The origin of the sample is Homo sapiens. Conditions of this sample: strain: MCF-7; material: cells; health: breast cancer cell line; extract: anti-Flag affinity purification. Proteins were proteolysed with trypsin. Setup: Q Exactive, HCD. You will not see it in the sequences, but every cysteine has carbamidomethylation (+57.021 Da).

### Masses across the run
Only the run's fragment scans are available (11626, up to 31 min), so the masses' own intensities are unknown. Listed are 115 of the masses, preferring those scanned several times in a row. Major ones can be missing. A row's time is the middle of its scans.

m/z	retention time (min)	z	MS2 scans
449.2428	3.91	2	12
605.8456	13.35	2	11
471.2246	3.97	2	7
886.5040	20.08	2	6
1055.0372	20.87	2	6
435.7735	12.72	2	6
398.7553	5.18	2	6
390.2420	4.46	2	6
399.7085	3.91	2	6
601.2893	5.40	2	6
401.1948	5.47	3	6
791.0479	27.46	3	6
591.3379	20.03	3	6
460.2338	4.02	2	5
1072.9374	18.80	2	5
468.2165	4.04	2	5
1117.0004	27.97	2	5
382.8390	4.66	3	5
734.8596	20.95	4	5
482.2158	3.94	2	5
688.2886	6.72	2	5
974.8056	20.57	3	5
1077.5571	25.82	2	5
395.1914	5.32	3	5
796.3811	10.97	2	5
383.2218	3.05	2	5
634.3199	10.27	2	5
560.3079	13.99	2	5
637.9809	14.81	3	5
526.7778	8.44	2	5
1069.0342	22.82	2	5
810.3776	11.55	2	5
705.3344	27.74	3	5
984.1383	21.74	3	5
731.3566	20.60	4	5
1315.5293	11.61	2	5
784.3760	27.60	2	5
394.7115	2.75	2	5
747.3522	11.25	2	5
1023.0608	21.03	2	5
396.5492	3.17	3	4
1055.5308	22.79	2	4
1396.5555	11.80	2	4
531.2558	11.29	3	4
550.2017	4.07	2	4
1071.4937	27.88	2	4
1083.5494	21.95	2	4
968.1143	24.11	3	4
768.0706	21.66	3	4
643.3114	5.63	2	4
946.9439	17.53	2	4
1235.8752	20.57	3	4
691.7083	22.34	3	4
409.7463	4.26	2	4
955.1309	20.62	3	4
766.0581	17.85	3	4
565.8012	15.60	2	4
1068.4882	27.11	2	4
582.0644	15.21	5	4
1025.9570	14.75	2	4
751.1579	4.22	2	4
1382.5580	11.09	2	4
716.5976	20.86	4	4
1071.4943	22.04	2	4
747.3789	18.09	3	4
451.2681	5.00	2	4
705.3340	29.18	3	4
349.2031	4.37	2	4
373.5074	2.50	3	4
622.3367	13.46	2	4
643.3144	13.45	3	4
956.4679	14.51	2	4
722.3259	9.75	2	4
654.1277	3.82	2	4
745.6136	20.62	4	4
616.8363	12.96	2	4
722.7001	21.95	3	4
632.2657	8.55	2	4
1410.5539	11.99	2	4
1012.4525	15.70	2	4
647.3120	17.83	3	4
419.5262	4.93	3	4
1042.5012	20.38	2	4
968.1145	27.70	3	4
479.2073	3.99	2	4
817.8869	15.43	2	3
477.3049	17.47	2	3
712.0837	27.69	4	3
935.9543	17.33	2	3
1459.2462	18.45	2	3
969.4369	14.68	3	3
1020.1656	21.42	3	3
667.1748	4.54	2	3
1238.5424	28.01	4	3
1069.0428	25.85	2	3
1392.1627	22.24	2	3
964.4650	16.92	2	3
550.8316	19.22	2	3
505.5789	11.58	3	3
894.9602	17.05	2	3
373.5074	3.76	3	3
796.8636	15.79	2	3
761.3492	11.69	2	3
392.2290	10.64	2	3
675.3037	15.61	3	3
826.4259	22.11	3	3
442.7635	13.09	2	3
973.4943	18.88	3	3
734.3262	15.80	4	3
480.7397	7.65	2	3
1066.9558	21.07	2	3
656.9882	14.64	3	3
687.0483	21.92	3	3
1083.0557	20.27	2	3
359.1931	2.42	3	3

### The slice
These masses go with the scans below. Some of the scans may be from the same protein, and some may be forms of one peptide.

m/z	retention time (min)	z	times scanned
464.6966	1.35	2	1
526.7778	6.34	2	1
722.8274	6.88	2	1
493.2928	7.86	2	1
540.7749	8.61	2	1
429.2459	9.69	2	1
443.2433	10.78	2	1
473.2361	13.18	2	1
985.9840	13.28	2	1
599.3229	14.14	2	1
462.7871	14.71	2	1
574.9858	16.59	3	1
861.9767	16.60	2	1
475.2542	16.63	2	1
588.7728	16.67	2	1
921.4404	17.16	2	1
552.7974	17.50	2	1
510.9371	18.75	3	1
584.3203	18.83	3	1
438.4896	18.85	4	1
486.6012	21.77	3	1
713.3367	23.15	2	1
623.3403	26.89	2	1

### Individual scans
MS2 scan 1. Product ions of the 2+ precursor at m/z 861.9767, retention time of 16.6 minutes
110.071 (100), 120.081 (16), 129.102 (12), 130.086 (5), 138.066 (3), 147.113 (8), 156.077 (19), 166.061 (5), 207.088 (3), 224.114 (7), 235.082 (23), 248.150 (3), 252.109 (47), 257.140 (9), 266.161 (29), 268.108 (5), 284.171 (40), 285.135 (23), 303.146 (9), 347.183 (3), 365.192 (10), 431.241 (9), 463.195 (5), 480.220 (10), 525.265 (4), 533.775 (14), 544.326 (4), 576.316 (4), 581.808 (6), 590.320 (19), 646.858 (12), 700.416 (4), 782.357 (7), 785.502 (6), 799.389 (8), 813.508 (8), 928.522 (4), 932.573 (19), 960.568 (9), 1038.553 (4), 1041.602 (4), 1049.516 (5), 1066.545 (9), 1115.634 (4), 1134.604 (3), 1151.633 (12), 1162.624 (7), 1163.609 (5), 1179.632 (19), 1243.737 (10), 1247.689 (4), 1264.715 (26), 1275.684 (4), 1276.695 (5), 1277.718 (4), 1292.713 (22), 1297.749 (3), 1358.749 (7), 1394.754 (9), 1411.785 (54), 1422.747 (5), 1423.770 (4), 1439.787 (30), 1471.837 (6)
Best hit: NHLDYRPVALLFHK
Assignment confidence: 99%
Lower-ranked matches: none in contention
Protein: Phosphatidylinositol 3,4,5-trisphosphate 3-phosphatase and dual-specificity protein phosphatase PTEN (PTEN, P60484)
Annotated peaks: imm. H (110.071); imm. F (120.081); y1-H2O (129.102); y1-NH3 (130.086); y1 (147.113); a2 (224.114); b2-NH3 (235.082); b2 (252.109); int. FH-CO (257.140); y2-H2O (266.161); y2 (284.171); int. FH (285.135); b3-H2O (347.183); b3 (365.192); y3 (431.241); b4-NH3 (463.195); b4 (480.220); b9-NH3²⁺ (525.265); b9²⁺ (533.775); y4 (544.326); b10-NH3²⁺ (581.808); b10²⁺ (590.320); b11²⁺ (646.858); b6-NH3 (782.357); b6 (799.389); a9 (1038.553); b9-NH3 (1049.516); b9 (1066.545); a10 (1151.633); b10 (1179.632); y10 (1243.737); a11 (1264.715); b11-NH3 (1275.684); b11-NH3 isotope (1276.695); b11 (1292.713); y11 (1358.749); a12 (1411.785); b12-NH3 (1422.747); b12 (1439.787); y12 (1471.837)

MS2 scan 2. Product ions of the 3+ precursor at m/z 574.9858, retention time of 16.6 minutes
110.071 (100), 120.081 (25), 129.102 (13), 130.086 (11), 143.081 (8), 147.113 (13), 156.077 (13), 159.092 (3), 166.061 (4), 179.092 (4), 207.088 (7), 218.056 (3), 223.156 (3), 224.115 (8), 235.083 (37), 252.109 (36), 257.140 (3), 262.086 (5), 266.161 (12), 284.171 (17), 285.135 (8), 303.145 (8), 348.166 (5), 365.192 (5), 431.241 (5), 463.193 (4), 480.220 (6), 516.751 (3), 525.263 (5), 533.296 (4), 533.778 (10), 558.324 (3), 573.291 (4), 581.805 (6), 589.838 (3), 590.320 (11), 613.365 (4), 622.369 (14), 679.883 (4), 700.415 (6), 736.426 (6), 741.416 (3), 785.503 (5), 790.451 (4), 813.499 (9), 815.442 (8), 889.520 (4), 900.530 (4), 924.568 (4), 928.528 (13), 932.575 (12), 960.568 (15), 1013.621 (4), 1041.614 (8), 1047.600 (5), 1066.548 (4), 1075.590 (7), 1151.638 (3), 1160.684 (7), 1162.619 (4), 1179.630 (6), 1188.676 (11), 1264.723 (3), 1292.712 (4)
Same neutral mass as scan 1, at another charge and at about the same time. Recurring here: scan 1's b9, b9²⁺, b10, b10²⁺, b11, y1, y2 and y3.
Best hit: NHLDYRPVALLFHK
Assignment confidence: 99%
Lower-ranked matches: none in contention
Protein: Phosphatidylinositol 3,4,5-trisphosphate 3-phosphatase and dual-specificity protein phosphatase PTEN (PTEN, P60484)
Annotated peaks: imm. H (110.071); imm. F (120.081); y1-H2O (129.102); y1-NH3 (130.086); y1 (147.113); a2 (224.115); b2-NH3 (235.083); b2 (252.109); int. FH-CO (257.140); y2-H2O (266.161); y2 (284.171); int. FH (285.135); b3-NH3 (348.166); b3 (365.192); y3 (431.241); b4-NH3 (463.193); b4 (480.220); b9-NH3²⁺ (525.263); b9²⁺ (533.778); b10-NH3²⁺ (581.805); b10²⁺ (590.320); y10²⁺ (622.369); y11²⁺ (679.883); y12²⁺ (736.426); y8 (924.568); b9 (1066.548); a10 (1151.638); b10 (1179.630); a11 (1264.723); b11 (1292.712)

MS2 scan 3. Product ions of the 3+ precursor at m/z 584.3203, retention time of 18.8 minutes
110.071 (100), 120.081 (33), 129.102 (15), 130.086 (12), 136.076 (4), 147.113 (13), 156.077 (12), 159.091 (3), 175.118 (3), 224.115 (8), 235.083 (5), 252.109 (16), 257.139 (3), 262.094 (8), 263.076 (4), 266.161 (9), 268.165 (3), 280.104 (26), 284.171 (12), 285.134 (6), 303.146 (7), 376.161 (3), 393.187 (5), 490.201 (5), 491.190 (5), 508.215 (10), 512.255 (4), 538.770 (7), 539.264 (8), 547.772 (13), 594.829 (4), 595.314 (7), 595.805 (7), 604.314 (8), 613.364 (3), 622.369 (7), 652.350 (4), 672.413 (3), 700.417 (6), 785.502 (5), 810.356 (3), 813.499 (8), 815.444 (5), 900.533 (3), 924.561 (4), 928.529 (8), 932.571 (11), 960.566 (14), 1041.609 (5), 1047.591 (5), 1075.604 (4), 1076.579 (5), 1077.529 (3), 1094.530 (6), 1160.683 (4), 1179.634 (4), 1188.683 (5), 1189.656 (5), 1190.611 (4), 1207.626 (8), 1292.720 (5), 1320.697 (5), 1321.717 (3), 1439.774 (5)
Compared with scan 1, this peptide measures about 28.00 Da heavier. Recurring here: that scan's y1 and y2. Moved by the same mass, divided by the ion's charge: scan 1's b2 to 280.104, b3 to 393.187, b4 to 508.215, b9 to 1094.530, b9²⁺ to 547.772.
Best hit: (+27.99)-NHLDYRPVALLFHK
Assignment confidence: 85%
Lower-ranked matches: none in contention
Protein: Phosphatidylinositol 3,4,5-trisphosphate 3-phosphatase and dual-specificity protein phosphatase PTEN (PTEN, P60484)
Annotated peaks: imm. H (110.071); imm. F (120.081); y1-H2O (129.102); y1-NH3 (130.086); imm. Y (136.076); y1 (147.113); a2 (252.109); int. FH-CO (257.139); b2-H2O (262.094); b2-NH3 (263.076); y2-H2O (266.161); int. PVA (268.165); b2 (280.104); y2 (284.171); int. FH (285.134); b3-NH3 (376.161); b3 (393.187); b4-H2O (490.201); b4-NH3 (491.190); b4 (508.215); b8²⁺ (512.255); b9-H2O²⁺ (538.770); b9-NH3²⁺ (539.264); b9²⁺ (547.772); b10-H2O²⁺ (595.314); b10-NH3²⁺ (595.805); b10²⁺ (604.314); y10²⁺ (622.369); b11-NH3²⁺ (652.350); b6-NH3 (810.356); y8 (924.561); b9 (1094.530); a10 (1179.634); b10 (1207.626); b11 (1320.697)

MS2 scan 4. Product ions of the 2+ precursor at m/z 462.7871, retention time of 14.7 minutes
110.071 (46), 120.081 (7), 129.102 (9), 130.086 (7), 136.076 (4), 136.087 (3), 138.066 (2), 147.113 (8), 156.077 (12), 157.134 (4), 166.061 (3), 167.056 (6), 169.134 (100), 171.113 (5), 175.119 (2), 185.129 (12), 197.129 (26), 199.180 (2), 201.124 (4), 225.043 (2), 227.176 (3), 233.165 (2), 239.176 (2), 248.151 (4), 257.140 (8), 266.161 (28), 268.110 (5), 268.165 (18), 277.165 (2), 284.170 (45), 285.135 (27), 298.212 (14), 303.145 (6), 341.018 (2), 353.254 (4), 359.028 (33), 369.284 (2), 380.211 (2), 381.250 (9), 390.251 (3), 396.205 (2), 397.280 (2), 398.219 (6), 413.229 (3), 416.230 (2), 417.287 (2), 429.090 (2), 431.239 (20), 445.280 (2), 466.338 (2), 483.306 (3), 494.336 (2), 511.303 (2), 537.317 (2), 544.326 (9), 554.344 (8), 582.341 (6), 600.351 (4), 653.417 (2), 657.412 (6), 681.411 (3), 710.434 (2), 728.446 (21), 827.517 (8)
Against scan 2, this peptide measures about 798.38 Da lighter. Shared peaks include that scan's y1, y2 and y3. Moved by the same mass: scan 2's b9 to 268.165 (b3 here), b10 to 381.250 (b4 here), b11 to 494.336 (b5 here).
Best hit: PVALLFHK
Assignment confidence: 99%
Lower-ranked matches: none in contention
Protein: Phosphatidylinositol 3,4,5-trisphosphate 3-phosphatase and dual-specificity protein phosphatase PTEN (PTEN, P60484)
Annotated peaks: imm. H (110.071); imm. F (120.081); y1-H2O (129.102); y1-NH3 (130.086); y1 (147.113); int. AL-CO (157.134); a2 (169.134); int. VA (171.113); int. AL (185.129); b2 (197.129); int. LL-CO (199.180); int. LL (227.176); int. FH-CO (257.140); y2-H2O (266.161); b3 (268.165); y2 (284.170); int. FH (285.135); int. ALL (298.212); a4 (353.254); b4 (381.250); int. VALL (397.280); int. LFH (398.219); y3-H2O (413.229); y3 (431.239); int. ALLF (445.280); a5 (466.338); b5 (494.336); int. LLFH (511.303); y4 (544.326); y5 (657.412); y6 (728.446); y7 (827.517)

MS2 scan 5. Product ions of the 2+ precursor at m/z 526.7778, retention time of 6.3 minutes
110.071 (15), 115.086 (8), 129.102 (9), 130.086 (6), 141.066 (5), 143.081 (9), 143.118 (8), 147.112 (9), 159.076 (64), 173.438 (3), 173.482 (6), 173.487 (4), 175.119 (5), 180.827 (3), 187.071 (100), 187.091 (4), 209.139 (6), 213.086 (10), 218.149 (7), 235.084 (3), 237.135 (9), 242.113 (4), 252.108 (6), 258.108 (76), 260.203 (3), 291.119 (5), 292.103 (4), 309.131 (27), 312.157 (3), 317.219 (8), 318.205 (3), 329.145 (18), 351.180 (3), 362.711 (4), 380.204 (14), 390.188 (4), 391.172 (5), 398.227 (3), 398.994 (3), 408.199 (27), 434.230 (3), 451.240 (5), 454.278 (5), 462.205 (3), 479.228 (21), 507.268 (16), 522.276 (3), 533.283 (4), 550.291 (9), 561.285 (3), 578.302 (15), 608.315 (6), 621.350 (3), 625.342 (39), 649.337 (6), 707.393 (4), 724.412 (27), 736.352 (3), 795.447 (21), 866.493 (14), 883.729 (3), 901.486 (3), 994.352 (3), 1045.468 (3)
Best hit: DAAAVGNHVAK
Assignment confidence: 99%
Lower-ranked matches: none in contention
Protein: NEDD8-activating enzyme E1 regulatory subunit (NAE1, Q13564)
Annotated peaks: imm. H (110.071); int. AA-CO (115.086); y1-H2O (129.102); y1-NH3 (130.086); int. AA (143.081); y1 (147.112); a2 (159.076); b2 (187.071); int. HV-CO (209.139); y2 (218.149); int. HV (237.135); int. NH (252.108); b3 (258.108); int. GNH (309.131); y3 (317.219); b4 (329.145); int. NHV (351.180); y7²⁺ (362.711); y8²⁺ (398.227); int. VGNH (408.199); y4 (454.278); y6-NH3 (608.315); y6 (625.342); y7-NH3 (707.393); y7 (724.412); y8 (795.447); y9 (866.493)

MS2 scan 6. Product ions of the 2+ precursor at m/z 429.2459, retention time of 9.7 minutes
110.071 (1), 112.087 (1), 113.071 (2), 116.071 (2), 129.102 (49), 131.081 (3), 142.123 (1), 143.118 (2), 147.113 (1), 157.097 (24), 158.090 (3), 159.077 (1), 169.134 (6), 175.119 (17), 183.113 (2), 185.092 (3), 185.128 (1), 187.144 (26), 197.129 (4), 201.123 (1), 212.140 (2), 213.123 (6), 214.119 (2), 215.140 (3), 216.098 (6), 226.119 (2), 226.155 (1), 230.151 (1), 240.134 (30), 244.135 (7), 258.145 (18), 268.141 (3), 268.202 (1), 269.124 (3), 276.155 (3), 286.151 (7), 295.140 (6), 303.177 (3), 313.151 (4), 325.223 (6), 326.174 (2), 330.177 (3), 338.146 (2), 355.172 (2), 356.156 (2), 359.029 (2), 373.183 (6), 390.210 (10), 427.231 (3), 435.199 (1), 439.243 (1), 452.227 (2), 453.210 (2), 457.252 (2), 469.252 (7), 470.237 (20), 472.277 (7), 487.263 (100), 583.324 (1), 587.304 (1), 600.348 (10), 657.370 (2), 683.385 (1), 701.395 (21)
Best hit: GVTIPSQR
Assignment confidence: 99%
Lower-ranked matches: none in contention
Protein: Phosphatidylinositol 3,4,5-trisphosphate 3-phosphatase and dual-specificity protein phosphatase PTEN (PTEN, P60484)
Annotated peaks: imm. R-NH3 (112.087); a2 (129.102); b2 (157.097); y1-NH3 (158.090); y1 (175.119); int. VT-H2O (183.113); int. PS (185.092); int. TI-CO (187.144); int. TI-H2O (197.129); int. VT (201.123); int. TI (215.140); int. SQ (216.098); a3 (230.151); b3-H2O (240.134); y4²⁺ (244.135); b3 (258.145); y2-NH3 (286.151); int. PSQ-H2O (295.140); y2 (303.177); int. PSQ (313.151); y3-NH3 (373.183); y3 (390.210); y4-H2O (469.252); y4-NH3 (470.237); y4 (487.263); y5-NH3 (583.324); y5 (600.348); y6 (701.395)

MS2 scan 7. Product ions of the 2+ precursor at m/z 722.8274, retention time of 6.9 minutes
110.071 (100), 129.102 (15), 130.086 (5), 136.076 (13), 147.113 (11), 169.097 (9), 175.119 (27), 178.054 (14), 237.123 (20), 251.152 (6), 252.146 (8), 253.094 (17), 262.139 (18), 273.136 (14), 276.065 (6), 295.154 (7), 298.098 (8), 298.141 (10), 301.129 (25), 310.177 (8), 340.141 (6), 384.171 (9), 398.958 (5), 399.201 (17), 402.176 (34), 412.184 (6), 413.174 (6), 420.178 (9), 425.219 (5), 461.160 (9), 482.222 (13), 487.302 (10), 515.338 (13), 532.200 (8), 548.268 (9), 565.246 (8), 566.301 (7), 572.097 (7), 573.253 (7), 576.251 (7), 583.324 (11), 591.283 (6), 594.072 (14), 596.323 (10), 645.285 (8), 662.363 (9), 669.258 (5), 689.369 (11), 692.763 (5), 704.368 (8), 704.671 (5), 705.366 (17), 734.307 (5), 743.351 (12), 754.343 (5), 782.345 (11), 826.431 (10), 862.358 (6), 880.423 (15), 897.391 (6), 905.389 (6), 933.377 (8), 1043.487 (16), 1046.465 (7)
Best hit: TYHYHCALHDK
Assignment confidence: 99%
Lower-ranked matches: none in contention
Protein: PHD finger protein 6 (PHF6, Q8IWS0)
Annotated peaks: imm. H (110.071); y1-H2O (129.102); y1-NH3 (130.086); imm. Y (136.076); y1 (147.113); a2 (237.123); int. LH (251.152); int. HD (253.094); y2 (262.139); int. HC (298.098); b3-H2O (384.171); y3 (399.201); b3 (402.176); int. YHC (461.160); int. HCAL (482.222); int. YHCA (532.200); b4 (565.246); y5-NH3 (566.301); y5 (583.324); y6 (743.351); y7 (880.423); b7 (933.377); y8 (1043.487); b8 (1046.465)

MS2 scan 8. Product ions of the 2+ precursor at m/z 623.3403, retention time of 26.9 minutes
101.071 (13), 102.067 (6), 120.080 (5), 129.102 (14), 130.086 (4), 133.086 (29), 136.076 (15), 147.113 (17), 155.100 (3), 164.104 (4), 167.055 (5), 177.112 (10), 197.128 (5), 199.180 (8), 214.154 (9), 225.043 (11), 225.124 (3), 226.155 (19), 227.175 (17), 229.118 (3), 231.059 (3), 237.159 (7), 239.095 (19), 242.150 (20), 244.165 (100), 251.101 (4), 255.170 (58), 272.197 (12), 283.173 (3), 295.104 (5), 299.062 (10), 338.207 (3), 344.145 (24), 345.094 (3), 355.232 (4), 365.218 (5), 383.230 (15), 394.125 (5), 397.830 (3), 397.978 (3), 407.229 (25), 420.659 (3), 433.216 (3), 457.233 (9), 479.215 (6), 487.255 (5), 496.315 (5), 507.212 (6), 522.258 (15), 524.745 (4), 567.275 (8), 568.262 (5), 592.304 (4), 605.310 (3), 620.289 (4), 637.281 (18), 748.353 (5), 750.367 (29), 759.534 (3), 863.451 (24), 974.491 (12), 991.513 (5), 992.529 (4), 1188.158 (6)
Best hit: (+27.99)-IIQLLDDYPK
Assignment confidence: 80%
Lower-ranked matches: none in contention
Protein: Large ribosomal subunit protein uL10 (RPLP0, P05388) (or a close relative), if the peptide is right
Annotated peaks: imm. Q (101.071); y1-H2O (129.102); y1-NH3 (130.086); imm. Y (136.076); y1 (147.113); int. IQ-CO (214.154); y2-H2O (226.155); a2 (227.175); int. LD (229.118); int. DD (231.059); b2-H2O (237.159); int. IQ (242.150); y2 (244.165); b2 (255.170); int. LDD (344.145); a3 (355.232); b3-H2O (365.218); b3 (383.230); int. DDY (394.125); y3 (407.229); int. LLDD (457.233); y8-H2O²⁺ (487.255); b4 (496.315); int. LDDY (507.212); y4 (522.258); y5 (637.281); y6 (750.367); y7 (863.451); y8-NH3 (974.491); y8 (991.513)

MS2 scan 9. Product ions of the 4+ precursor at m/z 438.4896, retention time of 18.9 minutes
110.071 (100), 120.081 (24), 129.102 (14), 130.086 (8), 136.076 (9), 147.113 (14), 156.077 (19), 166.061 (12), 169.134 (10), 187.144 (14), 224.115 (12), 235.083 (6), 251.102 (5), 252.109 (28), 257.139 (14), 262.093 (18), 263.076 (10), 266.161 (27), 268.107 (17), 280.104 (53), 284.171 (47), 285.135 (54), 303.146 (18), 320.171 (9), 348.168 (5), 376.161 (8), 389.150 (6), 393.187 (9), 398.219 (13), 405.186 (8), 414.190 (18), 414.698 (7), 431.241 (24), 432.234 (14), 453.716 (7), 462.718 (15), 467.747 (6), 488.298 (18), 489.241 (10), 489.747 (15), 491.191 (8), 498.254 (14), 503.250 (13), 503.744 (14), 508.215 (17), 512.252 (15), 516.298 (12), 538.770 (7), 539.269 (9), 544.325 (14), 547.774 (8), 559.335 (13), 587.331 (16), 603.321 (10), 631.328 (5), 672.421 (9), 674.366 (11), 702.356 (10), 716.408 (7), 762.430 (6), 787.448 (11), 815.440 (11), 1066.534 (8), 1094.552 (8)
Same neutral mass as scan 3, at another charge and at about the same time. Shared peaks include that scan's b2, b3, b4, b8²⁺, b9, b9²⁺, y1 and y2.
Best hit: (+27.99)-NHLDYRPVALLFHK
Assignment confidence: 80%
Lower-ranked matches: none in contention
Protein: Phosphatidylinositol 3,4,5-trisphosphate 3-phosphatase and dual-specificity protein phosphatase PTEN (PTEN, P60484), if the peptide is right
Annotated peaks: imm. H (110.071); imm. F (120.081); y1-H2O (129.102); y1-NH3 (130.086); imm. Y (136.076); y1 (147.113); a2 (252.109); int. FH-CO (257.139); b2-H2O (262.093); b2-NH3 (263.076); y2-H2O (266.161); b2 (280.104); y2 (284.171); int. FH (285.135); int. YR (320.171); b3-NH3 (376.161); b3 (393.187); int. LFH (398.219); b6-H2O²⁺ (405.186); b6²⁺ (414.190); y3 (431.241); b7-H2O²⁺ (453.716); b7²⁺ (462.718); b4-NH3 (491.191); b8-H2O²⁺ (503.250); b8-NH3²⁺ (503.744); b4 (508.215); b8²⁺ (512.252); b9-H2O²⁺ (538.770); b9-H2O²⁺ isotope (539.269); y4 (544.325); b9²⁺ (547.774); b9 (1094.552)

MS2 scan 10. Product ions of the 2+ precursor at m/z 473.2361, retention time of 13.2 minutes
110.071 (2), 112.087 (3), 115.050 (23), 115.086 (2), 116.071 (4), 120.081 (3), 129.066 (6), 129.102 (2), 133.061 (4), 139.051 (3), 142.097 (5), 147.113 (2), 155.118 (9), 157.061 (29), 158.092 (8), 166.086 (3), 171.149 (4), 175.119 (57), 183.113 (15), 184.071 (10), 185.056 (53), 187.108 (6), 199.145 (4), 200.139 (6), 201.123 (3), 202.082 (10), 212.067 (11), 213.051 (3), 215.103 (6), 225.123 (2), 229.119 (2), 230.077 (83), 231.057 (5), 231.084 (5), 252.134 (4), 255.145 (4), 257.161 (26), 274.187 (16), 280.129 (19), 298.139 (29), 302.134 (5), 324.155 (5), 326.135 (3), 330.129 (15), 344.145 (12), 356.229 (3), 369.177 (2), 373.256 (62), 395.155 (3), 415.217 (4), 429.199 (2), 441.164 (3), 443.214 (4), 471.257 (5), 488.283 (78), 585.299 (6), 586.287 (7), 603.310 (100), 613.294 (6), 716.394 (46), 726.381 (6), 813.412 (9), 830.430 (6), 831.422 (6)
Best hit: NN(+0.98)IDDVVR
Assignment confidence: 75%
Lower-ranked matches: N(+0.98)NIDDVVR (confidence 25%)
The peaks do not settle the modification site.
Protein: Phosphatidylinositol 3,4,5-trisphosphate 3-phosphatase and dual-specificity protein phosphatase PTEN (PTEN, P60484)
Annotated peaks, assuming the first: imm. R-NH3 (112.087); y1-NH3 (158.092); int. VV-CO (171.149); y1 (175.119); int. DV-CO (187.108); int. VV (199.145); int. N(+0.98)I-CO (201.123); a2 (202.082); b2-H2O (212.067); b2-NH3 (213.051); int. DV (215.103); int. N(+0.98)I (229.119); b2 (230.077); y2-NH3 (257.161); y2 (274.187); b3-NH3 (326.135); int. DDV (330.129); int. N(+0.98)ID (344.145); y3-NH3 (356.229); y3 (373.256); int. DDVV (429.199); b4-NH3 (441.164); int. IDDV (443.214); y4-NH3 (471.257); y4 (488.283); y5-H2O (585.299); y5-NH3 (586.287); y5 (603.310); y6 (716.394); y7-H2O (813.412); y7 (831.422)

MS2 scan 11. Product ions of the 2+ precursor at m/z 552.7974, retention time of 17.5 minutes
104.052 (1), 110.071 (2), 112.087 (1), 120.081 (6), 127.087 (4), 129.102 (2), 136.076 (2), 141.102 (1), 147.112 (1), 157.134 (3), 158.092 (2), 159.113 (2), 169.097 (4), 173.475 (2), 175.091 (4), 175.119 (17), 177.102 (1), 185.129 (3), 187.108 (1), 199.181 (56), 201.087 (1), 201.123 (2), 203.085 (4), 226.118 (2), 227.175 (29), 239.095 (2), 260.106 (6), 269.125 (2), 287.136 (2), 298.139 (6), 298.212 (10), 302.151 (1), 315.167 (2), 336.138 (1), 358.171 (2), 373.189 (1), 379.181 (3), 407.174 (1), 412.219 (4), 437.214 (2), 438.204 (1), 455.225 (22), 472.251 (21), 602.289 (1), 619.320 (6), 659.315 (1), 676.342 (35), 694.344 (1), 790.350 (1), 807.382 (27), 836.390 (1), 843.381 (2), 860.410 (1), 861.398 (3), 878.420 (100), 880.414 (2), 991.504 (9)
Best hit: IIAMGFPAER
Assignment confidence: 99%
Lower-ranked matches: none in contention
Protein: Phosphatidylinositol 3,4,5-trisphosphate 3-phosphatase and dual-specificity protein phosphatase PTEN (PTEN, P60484)
Annotated peaks: imm. M (104.052); imm. R-NH3 (112.087); imm. F (120.081); int. PA-CO (141.102); int. IA-CO (157.134); y1-NH3 (158.092); int. PA (169.097); int. AM-CO (175.091); y1 (175.119); int. IA (185.129); a2 (199.181); int. AE (201.087); int. AM (203.085); b2 (227.175); int. AMG (260.106); y2-NH3 (287.136); int. PAE (298.139); b3 (298.212); int. GFP (302.151); int. MGF (336.138); y3-NH3 (358.171); int. IAMG (373.189); int. AMGF (407.174); y4-NH3 (455.225); y4 (472.251); y5-NH3 (602.289); y5 (619.320); y6-NH3 (659.315); y6 (676.342); y7-NH3 (790.350); y7 (807.382); y8-H2O (860.410); y8-NH3 (861.398); y8 (878.420); y9 (991.504)

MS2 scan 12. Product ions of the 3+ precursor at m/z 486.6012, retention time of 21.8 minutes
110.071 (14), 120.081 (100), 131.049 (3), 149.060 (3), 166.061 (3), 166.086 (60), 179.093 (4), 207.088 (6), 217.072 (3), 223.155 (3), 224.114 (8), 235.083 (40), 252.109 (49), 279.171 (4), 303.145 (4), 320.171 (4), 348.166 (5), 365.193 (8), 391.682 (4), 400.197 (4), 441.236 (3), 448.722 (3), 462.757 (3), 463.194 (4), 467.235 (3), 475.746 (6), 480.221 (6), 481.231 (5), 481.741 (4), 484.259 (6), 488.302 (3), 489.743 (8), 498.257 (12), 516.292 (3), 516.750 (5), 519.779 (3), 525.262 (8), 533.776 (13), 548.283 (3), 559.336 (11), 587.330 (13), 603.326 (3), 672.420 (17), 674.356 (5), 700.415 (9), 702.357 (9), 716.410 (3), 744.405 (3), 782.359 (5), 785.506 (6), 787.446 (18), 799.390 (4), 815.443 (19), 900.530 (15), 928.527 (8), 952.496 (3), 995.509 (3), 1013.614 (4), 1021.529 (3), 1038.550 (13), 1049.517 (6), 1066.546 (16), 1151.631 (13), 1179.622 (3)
Compared with scan 2, this peptide measures about 265.15 Da lighter. Recurring here: scan 2's b2, b3, b4, b9, b9²⁺ and b10. Moved by the same mass: scan 2's y3 to 166.086 (y1 here).
Best hit: NHLDYRPVALLF
Assignment confidence: 99%
Lower-ranked matches: none in contention
Protein: Phosphatidylinositol 3,4,5-trisphosphate 3-phosphatase and dual-specificity protein phosphatase PTEN (PTEN, P60484)
Annotated peaks: imm. H (110.071); imm. F (120.081); y1 (166.086); a2 (224.114); b2-NH3 (235.083); b2 (252.109); y2 (279.171); int. YR (320.171); b3-NH3 (348.166); b3 (365.193); b6-NH3²⁺ (391.682); b6²⁺ (400.197); b7²⁺ (448.722); b4-NH3 (463.194); b4 (480.221); b8-NH3²⁺ (489.743); b8²⁺ (498.257); int. YRPV (516.292); b9-NH3²⁺ (525.262); b9²⁺ (533.776); int. LDYR (548.283); b6-NH3 (782.359); b6 (799.390); b8 (995.509); a9 (1038.550); b9-NH3 (1049.517); b9 (1066.546); a10 (1151.631); b10 (1179.622)

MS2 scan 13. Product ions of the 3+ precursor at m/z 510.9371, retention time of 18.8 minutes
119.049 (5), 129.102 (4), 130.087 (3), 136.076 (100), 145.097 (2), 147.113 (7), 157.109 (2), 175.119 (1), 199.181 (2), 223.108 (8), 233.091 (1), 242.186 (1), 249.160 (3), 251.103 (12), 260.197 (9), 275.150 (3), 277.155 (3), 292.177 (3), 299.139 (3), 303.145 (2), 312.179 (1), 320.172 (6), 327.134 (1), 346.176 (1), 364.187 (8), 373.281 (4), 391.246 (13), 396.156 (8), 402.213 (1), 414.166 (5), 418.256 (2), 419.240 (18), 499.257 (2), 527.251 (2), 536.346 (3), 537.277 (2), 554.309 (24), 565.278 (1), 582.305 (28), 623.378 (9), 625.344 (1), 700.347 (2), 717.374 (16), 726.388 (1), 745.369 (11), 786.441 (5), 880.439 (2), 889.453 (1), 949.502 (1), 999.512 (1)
Best hit: RYVYYYSYLLK
Assignment confidence: 99%
Lower-ranked matches: none in contention
Protein: Phosphatidylinositol 3,4,5-trisphosphate 3-phosphatase and dual-specificity protein phosphatase PTEN (PTEN, P60484)
Annotated peaks: y1-H2O (129.102); y1-NH3 (130.087); imm. Y (136.076); y1 (147.113); int. YS-CO (223.108); int. YS-H2O (233.091); y2-H2O (242.186); int. YL-CO (249.160); int. YS (251.103); y2 (260.197); int. YL (277.155); a2 (292.177); int. YY-CO (299.139); b2-NH3 (303.145); b2 (320.172); int. YY (327.134); int. SYL-H2O (346.176); int. SYL (364.187); y3 (373.281); a3 (391.246); int. YYS-H2O (396.156); b3-NH3 (402.213); int. YYS (414.166); b3 (419.240); int. YSYL (527.251); y4 (536.346); a4 (554.309); b4-NH3 (565.278); b4 (582.305); y5 (623.378); a5 (717.374); b5 (745.369); y6 (786.441); y7 (949.502)

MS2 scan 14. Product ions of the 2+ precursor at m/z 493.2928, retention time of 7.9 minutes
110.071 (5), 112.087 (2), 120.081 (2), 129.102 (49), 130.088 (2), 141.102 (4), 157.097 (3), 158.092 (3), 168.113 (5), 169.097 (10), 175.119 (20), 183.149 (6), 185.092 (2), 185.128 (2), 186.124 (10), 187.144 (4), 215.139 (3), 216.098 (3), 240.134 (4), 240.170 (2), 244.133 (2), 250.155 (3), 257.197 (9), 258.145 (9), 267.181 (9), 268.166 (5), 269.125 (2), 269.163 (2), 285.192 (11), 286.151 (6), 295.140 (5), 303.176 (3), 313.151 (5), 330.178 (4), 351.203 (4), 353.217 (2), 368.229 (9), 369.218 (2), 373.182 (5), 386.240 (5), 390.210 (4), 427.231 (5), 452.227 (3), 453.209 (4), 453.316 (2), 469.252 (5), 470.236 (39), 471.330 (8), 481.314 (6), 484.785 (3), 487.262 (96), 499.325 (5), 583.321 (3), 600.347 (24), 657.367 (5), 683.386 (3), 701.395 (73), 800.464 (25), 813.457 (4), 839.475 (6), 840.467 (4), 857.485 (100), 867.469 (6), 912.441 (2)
Relative to scan 6, this peptide measures about 128.09 Da heavier. Shared peaks include that scan's y1, y2, y3, y4, y4²⁺, y5 and y6. Moved by the same mass: scan 6's b2 to 285.192 (b3 here), b3 to 386.240 (b4 here).
Best hit: KGVTIPSQR
Assignment confidence: 99%
Lower-ranked matches: none in contention
Protein: Phosphatidylinositol 3,4,5-trisphosphate 3-phosphatase and dual-specificity protein phosphatase PTEN (PTEN, P60484)
Annotated peaks: imm. R-NH3 (112.087); int. GV-CO (129.102); int. GV (157.097); y1-NH3 (158.092); b2-H2O (168.113); b2-NH3 (169.097); y1 (175.119); int. PS (185.092); b2 (186.124); int. TI-CO (187.144); int. TI (215.139); int. SQ (216.098); int. GVT-H2O (240.134); y4²⁺ (244.133); a3 (257.197); int. GVT (258.145); b3-H2O (267.181); b3-NH3 (268.166); b3 (285.192); y2-NH3 (286.151); int. PSQ-H2O (295.140); y2 (303.176); int. PSQ (313.151); y6²⁺ (351.203); b4-H2O (368.229); y3-NH3 (373.182); b4 (386.240); y3 (390.210); y4-H2O (469.252); y4-NH3 (470.236); a5 (471.330); b5-H2O (481.314); precursor-NH3²⁺ (484.785); y4 (487.262); b5 (499.325); y5-NH3 (583.321); y5 (600.347); y6-H2O (683.386); y6 (701.395); y7 (800.464); y8-H2O (839.475); y8 (857.485)

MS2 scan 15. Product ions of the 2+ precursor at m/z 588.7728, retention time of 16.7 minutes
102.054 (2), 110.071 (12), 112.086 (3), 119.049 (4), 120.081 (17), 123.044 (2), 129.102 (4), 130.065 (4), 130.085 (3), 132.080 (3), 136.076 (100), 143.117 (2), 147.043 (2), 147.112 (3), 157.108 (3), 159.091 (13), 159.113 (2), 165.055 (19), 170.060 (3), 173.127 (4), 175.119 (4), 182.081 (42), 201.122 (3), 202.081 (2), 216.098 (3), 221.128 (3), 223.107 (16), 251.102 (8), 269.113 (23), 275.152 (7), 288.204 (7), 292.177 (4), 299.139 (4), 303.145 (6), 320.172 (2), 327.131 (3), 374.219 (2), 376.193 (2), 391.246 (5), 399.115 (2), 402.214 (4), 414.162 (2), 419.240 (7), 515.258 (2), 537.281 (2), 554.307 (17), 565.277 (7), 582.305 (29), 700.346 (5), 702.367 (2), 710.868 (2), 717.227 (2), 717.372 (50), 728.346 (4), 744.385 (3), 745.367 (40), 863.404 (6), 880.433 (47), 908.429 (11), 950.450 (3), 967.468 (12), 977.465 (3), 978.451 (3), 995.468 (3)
Relative to scan 13, the neutral mass is about 354.26 Da lighter. Shared peaks include scan 13's b2, b3, b4 and b5. Shifted by that mass: scan 13's y4 to 182.081 (y1 here), y5 to 269.113 (y2 here).
Best hit: RYVYYYSY
Assignment confidence: 99%
Lower-ranked matches: none in contention
Protein: Phosphatidylinositol 3,4,5-trisphosphate 3-phosphatase and dual-specificity protein phosphatase PTEN (PTEN, P60484)
Annotated peaks: imm. R-NH3 (112.086); imm. Y (136.076); y1 (182.081); y2-H2O (251.102); y2 (269.113); a2 (292.177); int. YY-CO (299.139); b2-NH3 (303.145); b2 (320.172); int. YY (327.131); a3 (391.246); b3-NH3 (402.214); y3-H2O (414.162); b3 (419.240); a4 (554.307); b4-NH3 (565.277); b4 (582.305); a5 (717.372); b5-NH3 (728.346); b5 (745.367); a6 (880.433); b6 (908.429); a7 (967.468); b7 (995.468)

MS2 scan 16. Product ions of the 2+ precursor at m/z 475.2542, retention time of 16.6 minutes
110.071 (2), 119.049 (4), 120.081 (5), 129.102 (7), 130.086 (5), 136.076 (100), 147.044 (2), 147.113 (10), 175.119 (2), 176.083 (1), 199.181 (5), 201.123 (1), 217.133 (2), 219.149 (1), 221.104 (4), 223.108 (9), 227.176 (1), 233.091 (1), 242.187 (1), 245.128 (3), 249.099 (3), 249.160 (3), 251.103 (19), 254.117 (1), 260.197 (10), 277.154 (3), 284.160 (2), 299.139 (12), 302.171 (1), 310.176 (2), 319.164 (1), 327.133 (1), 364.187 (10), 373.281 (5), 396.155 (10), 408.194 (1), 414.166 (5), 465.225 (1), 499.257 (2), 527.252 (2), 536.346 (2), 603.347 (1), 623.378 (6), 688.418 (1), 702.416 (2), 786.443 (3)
Compared with scan 13, this peptide measures about 581.30 Da lighter. The peaks in common include scan 13's y1, y2, y3, y4, y5 and y6.
Best hit: YYSYLLK
Assignment confidence: 99%
Lower-ranked matches: none in contention
Protein: Phosphatidylinositol 3,4,5-trisphosphate 3-phosphatase and dual-specificity protein phosphatase PTEN (PTEN, P60484)
Annotated peaks: y1-H2O (129.102); y1-NH3 (130.086); imm. Y (136.076); y1 (147.113); int. LL-CO (199.181); int. YS-CO (223.108); int. LL (227.176); int. YS-H2O (233.091); y2-H2O (242.187); int. YL-CO (249.160); int. YS (251.103); y2 (260.197); int. YL (277.154); a2 (299.139); b2 (327.133); int. SYL (364.187); y3 (373.281); b3-H2O (396.155); b3 (414.166); int. YSYL (527.252); y4 (536.346); y5 (623.378); y6 (786.443)

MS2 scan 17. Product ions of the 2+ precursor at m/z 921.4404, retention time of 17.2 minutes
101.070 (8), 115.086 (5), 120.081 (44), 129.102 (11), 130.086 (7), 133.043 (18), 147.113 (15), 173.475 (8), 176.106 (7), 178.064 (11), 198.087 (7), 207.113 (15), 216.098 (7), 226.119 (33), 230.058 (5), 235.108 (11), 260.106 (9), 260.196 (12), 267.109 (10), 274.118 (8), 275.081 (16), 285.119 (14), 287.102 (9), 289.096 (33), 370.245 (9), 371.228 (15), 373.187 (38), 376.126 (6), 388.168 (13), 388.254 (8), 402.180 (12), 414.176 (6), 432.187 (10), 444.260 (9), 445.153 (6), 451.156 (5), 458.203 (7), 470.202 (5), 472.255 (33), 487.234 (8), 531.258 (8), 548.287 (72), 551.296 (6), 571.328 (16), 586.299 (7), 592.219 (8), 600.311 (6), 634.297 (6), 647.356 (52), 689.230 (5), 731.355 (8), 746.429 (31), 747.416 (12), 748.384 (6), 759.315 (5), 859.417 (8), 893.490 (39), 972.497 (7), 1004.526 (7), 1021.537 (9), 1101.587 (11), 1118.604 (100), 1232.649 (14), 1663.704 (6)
Best hit: FSGGTCNPQFVVCQLK
Assignment confidence: 99%
Lower-ranked matches: none in contention
Protein: Phosphatidylinositol 3,4,5-trisphosphate 3-phosphatase and dual-specificity protein phosphatase PTEN (PTEN, P60484)
Annotated peaks: imm. Q (101.070); imm. F (120.081); y1-H2O (129.102); y1-NH3 (130.086); imm. C(cam) (133.043); y1 (147.113); int. GGT-H2O (198.087); a2 (207.113); int. GGT (216.098); int. PQ (226.119); b2 (235.108); int. VC (260.106); y2 (260.196); b3-H2O (274.118); int. CN (275.081); int. CQ (289.096); y3-H2O (370.245); y3-NH3 (371.228); int. PQF (373.187); int. TCN (376.126); y3 (388.254); int. CQL (402.180); b5-H2O (432.187); int. PQFV (472.255); int. VVCQ (487.234); y4-NH3 (531.258); y4 (548.287); y9-NH3²⁺ (551.296); b6-H2O (592.219); y5 (647.356); int. PQFVVC (731.355); y6 (746.429); y7 (893.490); y8-NH3 (1004.526); y9-NH3 (1101.587); y9 (1118.604); y10 (1232.649)

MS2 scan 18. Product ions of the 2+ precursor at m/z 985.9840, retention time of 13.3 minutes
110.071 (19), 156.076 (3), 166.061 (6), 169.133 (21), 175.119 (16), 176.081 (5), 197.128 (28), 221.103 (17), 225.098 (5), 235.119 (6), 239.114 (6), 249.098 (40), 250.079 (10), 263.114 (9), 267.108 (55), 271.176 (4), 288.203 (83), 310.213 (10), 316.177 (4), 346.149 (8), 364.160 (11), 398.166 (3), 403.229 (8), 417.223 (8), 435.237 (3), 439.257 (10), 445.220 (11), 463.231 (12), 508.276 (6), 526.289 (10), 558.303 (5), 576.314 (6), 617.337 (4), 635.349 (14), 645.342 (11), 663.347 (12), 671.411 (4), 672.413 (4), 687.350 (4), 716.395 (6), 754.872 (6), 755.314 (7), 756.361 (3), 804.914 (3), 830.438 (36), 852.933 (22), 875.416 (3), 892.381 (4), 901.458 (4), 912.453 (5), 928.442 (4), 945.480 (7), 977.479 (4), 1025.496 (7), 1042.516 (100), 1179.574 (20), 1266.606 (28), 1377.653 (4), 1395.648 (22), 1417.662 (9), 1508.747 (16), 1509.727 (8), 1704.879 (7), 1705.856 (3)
Best hit: EHPVIESHPDNALEDLR
Assignment confidence: 99%
Lower-ranked matches: none in contention
Protein: NEDD8-activating enzyme E1 regulatory subunit (NAE1, Q13564)
Annotated peaks: imm. H (110.071); int. PV-CO (169.133); y1 (175.119); int. PV (197.128); int. SH (225.098); int. HP (235.119); a2 (239.114); b2-H2O (249.098); b2 (267.108); y2-NH3 (271.176); y2 (288.203); int. PVI (310.213); b3-H2O (346.149); b3 (364.160); int. PDNA (398.166); y3 (403.229); a4 (435.237); int. PVIE (439.257); b4-H2O (445.220); b4 (463.231); int. PVIES (526.289); b5-H2O (558.303); b5 (576.314); int. PVIESH (663.347); b6-H2O (687.350); y6 (716.395); y13²⁺ (754.872); y7 (830.438); y15²⁺ (852.933); y16-H2O²⁺ (912.453); y8-NH3 (928.442); precursor-NH3²⁺ (977.479); y9-NH3 (1025.496); y9 (1042.516); y10 (1179.574); y11 (1266.606); y12-H2O (1377.653); y12 (1395.648); y13 (1508.747)

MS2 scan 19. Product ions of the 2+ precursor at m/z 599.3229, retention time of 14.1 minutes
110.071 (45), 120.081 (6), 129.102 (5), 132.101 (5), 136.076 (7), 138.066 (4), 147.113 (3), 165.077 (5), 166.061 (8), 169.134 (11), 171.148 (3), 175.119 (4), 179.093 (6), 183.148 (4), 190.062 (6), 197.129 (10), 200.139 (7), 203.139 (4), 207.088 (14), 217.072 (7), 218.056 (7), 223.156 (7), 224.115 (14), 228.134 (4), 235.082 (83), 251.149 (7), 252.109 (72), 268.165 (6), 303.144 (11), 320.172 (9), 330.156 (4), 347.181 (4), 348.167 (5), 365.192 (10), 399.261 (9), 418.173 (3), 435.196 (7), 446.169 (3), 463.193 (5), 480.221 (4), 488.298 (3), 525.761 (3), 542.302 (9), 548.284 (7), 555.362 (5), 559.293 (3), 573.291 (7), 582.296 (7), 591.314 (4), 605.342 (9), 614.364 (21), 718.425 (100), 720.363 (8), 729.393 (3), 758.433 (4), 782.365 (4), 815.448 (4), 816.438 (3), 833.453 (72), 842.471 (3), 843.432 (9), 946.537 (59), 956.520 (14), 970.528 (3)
Compared with scan 12, the neutral mass is about 260.15 Da lighter. Shared peaks include scan 12's b2, b3 and b4.
Best hit: NHLDYRPVAL
Assignment confidence: 99%
Lower-ranked matches: none in contention
Protein: Phosphatidylinositol 3,4,5-trisphosphate 3-phosphatase and dual-specificity protein phosphatase PTEN (PTEN, P60484)
Annotated peaks: imm. H (110.071); y1 (132.101); imm. Y (136.076); int. PV-CO (169.134); int. PV (197.129); y2 (203.139); int. HL-CO (223.156); a2 (224.115); b2-NH3 (235.082); int. HL (251.149); b2 (252.109); int. PVA (268.165); int. YR (320.172); b3-H2O (347.181); b3-NH3 (348.167); b3 (365.192); y4 (399.261); int. DYR (435.196); b4-NH3 (463.193); b4 (480.221); y9²⁺ (542.302); int. LDYR (548.284); y5 (555.362); y6 (718.425); b6-NH3 (782.365); y7-H2O (815.448); y7 (833.453); y8 (946.537)

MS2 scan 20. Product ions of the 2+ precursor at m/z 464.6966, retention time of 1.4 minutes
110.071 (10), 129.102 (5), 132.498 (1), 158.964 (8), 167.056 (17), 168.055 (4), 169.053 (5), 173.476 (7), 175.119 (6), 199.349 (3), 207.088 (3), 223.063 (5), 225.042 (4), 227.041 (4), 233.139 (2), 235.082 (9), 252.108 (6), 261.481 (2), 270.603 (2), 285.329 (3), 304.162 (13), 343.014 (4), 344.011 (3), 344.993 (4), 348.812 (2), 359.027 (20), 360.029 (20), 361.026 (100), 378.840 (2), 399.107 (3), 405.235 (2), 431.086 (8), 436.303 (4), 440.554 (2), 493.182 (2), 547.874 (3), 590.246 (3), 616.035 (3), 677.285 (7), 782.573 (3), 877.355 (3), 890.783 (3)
Best hit: NHSGNDER
Assignment confidence: 98%
Lower-ranked matches: none in contention
Protein: PHD finger protein 6 (PHF6, Q8IWS0)
Annotated peaks: imm. H (110.071); y1 (175.119); b2-NH3 (235.082); b2 (252.108); y2 (304.162); b5-NH3 (493.182); y5 (590.246); y6 (677.285)

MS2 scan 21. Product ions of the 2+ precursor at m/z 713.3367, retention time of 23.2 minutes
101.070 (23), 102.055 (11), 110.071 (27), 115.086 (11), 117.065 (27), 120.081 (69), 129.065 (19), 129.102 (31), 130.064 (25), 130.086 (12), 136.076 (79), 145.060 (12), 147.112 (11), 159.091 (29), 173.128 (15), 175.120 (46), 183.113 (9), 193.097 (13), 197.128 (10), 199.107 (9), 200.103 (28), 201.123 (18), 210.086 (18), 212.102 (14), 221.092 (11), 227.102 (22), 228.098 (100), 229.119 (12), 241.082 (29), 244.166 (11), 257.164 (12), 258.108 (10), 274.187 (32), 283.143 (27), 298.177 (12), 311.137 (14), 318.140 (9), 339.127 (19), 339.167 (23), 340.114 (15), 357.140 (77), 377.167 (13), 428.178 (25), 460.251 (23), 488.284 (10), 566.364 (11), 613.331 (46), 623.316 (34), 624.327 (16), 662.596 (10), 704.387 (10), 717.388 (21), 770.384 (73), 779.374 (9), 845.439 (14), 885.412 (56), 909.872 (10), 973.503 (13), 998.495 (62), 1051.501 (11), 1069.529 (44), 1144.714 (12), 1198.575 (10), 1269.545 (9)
Best hit: (+27.99)-AQEALDFYGEVR
Assignment confidence: 85%
Lower-ranked matches: none in contention
Protein: Phosphatidylinositol 3,4,5-trisphosphate 3-phosphatase and dual-specificity protein phosphatase PTEN (PTEN, P60484)
Annotated peaks: imm. Q (101.070); imm. E (102.055); imm. F (120.081); imm. Y (136.076); y1 (175.120); int. YG-CO (193.097); a2 (200.103); int. LD-CO (201.123); b2-H2O (210.086); int. YG (221.092); b2 (228.098); int. LD (229.119); y2-NH3 (257.164); int. QE (258.108); y2 (274.187); int. FY-CO (283.143); int. FY (311.137); b3-H2O (339.127); b3-NH3 (340.114); b3 (357.140); b4 (428.178); y4 (460.251); y5 (623.316); y6 (770.384); y7 (885.412); y8 (998.495); y9 (1069.529); y10 (1198.575)

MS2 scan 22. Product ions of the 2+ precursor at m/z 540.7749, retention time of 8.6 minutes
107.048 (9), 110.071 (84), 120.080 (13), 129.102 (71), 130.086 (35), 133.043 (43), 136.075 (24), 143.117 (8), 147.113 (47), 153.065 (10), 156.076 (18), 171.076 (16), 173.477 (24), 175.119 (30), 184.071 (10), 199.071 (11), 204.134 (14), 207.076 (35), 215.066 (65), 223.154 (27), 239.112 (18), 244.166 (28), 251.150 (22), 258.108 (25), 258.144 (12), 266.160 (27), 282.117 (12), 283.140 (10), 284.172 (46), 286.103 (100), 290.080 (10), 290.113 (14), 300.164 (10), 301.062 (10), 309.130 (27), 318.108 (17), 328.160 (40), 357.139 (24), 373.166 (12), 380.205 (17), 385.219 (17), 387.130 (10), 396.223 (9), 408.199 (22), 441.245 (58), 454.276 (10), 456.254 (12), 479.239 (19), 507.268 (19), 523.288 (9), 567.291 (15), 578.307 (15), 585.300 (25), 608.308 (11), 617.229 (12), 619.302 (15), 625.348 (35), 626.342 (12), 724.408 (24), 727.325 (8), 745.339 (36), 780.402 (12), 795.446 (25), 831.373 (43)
Against scan 5, the neutral mass is about 27.99 Da heavier. The peaks in common include that scan's y1, y4, y7 and y8. Moved by the same mass: that scan's b2 to 215.066, b3 to 286.103, b4 to 357.139.
Best hit: (+27.99)-DAAAVGNHVAK
Assignment confidence: 55%
Lower-ranked matches: none in contention
Protein: NEDD8-activating enzyme E1 regulatory subunit (NAE1, Q13564), if the peptide is right
Annotated peaks: imm. H (110.071); y1-H2O (129.102); y1-NH3 (130.086); y1 (147.113); b2 (215.066); a3 (258.108); b3 (286.103); int. GNH (309.130); b4 (357.139); int. VGNH (408.199); y4 (454.276); y6-NH3 (608.308); y7 (724.408); y8 (795.446)

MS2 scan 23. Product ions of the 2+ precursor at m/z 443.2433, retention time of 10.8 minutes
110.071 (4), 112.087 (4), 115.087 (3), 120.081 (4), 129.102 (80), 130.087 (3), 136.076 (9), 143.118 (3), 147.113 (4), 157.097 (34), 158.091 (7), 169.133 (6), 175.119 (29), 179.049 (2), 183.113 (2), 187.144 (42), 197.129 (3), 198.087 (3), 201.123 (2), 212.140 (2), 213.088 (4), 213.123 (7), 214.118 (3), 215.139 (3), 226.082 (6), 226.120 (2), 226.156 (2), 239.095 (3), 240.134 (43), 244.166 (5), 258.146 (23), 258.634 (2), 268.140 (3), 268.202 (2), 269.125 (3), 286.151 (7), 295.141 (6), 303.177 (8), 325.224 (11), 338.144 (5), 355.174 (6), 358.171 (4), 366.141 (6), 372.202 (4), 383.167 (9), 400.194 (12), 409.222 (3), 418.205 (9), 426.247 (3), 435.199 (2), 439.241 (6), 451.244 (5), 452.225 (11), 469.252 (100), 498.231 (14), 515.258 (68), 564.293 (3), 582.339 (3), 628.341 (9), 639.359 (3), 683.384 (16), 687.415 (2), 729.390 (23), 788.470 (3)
Relative to scan 6, the neutral mass is about 27.99 Da heavier. Recurring here: scan 6's b2, b3, y1 and y2. Shifted by that mass: scan 6's y3 to 418.205, y4 to 515.258, y5 to 628.341, y6 to 729.390.
Best hit: GVTIPS(+27.99)QR
Assignment confidence: 90%
Lower-ranked matches: none in contention
Protein: Phosphatidylinositol 3,4,5-trisphosphate 3-phosphatase and dual-specificity protein phosphatase PTEN (PTEN, P60484)
Annotated peaks: imm. R-NH3 (112.087); a2 (129.102); b2 (157.097); y1-NH3 (158.091); y1 (175.119); int. VT-H2O (183.113); int. TI-CO (187.144); int. TI-H2O (197.129); int. VT (201.123); int. PS(+27.99) (213.088); int. TI (215.139); b3-H2O (240.134); b3 (258.146); y2-NH3 (286.151); y2 (303.177); y3-H2O (400.194); y3 (418.205); y4-NH3 (498.231); y4 (515.258); y5 (628.341); y6 (729.390)

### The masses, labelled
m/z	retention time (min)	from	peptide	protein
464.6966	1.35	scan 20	NHSGNDER	PHF6
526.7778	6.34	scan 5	DAAAVGNHVAK	NAE1
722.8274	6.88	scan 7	TYHYHCALHDK	PHF6
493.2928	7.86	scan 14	KGVTIPSQR	PTEN
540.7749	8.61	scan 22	(+27.99)-DAAAVGNHVAK (uncertain)	NAE1, if the peptide is right
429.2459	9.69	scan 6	GVTIPSQR	PTEN
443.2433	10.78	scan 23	GVTIPS(+27.99)QR	PTEN
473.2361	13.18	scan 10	NN(+0.98)IDDVVR (site uncertain)	PTEN
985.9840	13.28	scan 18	EHPVIESHPDNALEDLR	NAE1
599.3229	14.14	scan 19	NHLDYRPVAL	PTEN
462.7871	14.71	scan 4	PVALLFHK	PTEN
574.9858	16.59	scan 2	NHLDYRPVALLFHK	PTEN
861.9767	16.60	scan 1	NHLDYRPVALLFHK	PTEN
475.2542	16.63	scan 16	YYSYLLK	PTEN
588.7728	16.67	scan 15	RYVYYYSY	PTEN
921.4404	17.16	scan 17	FSGGTCNPQFVVCQLK	PTEN
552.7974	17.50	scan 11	IIAMGFPAER	PTEN
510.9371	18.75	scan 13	RYVYYYSYLLK	PTEN
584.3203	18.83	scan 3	(+27.99)-NHLDYRPVALLFHK	PTEN
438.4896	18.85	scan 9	(+27.99)-NHLDYRPVALLFHK (uncertain)	PTEN, if the peptide is right
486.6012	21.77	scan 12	NHLDYRPVALLF	PTEN
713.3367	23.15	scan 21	(+27.99)-AQEALDFYGEVR	PTEN
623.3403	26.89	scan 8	(+27.99)-IIQLLDDYPK (uncertain)	RPLP0 (or a close relative), if the peptide is right

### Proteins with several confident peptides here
- Scans 1, 2, 3, 4, 6, 10, 11, 12, 13, 14, 15, 16, 17, 19, 21 and 23: 13 peptides of Phosphatidylinositol 3,4,5-trisphosphate 3-phosphatase and dual-specificity protein phosphatase PTEN (PTEN, P60484). These scans cover residues 32-41, 48-55, 148-159, 164-197 and 206-221 of its 403 residues. Scan 9 may belong here too.
- Scans 5 and 18: 2 peptides of NEDD8-activating enzyme E1 regulatory subunit (NAE1, Q13564). These scans cover residues 168-184 and 353-363 of its 534 residues. Scan 22 may belong here too.
- Scans 7 and 20: 2 peptides of PHD finger protein 6 (PHF6, Q8IWS0). These scans cover residues 102-112 and 328-335 of its 365 residues.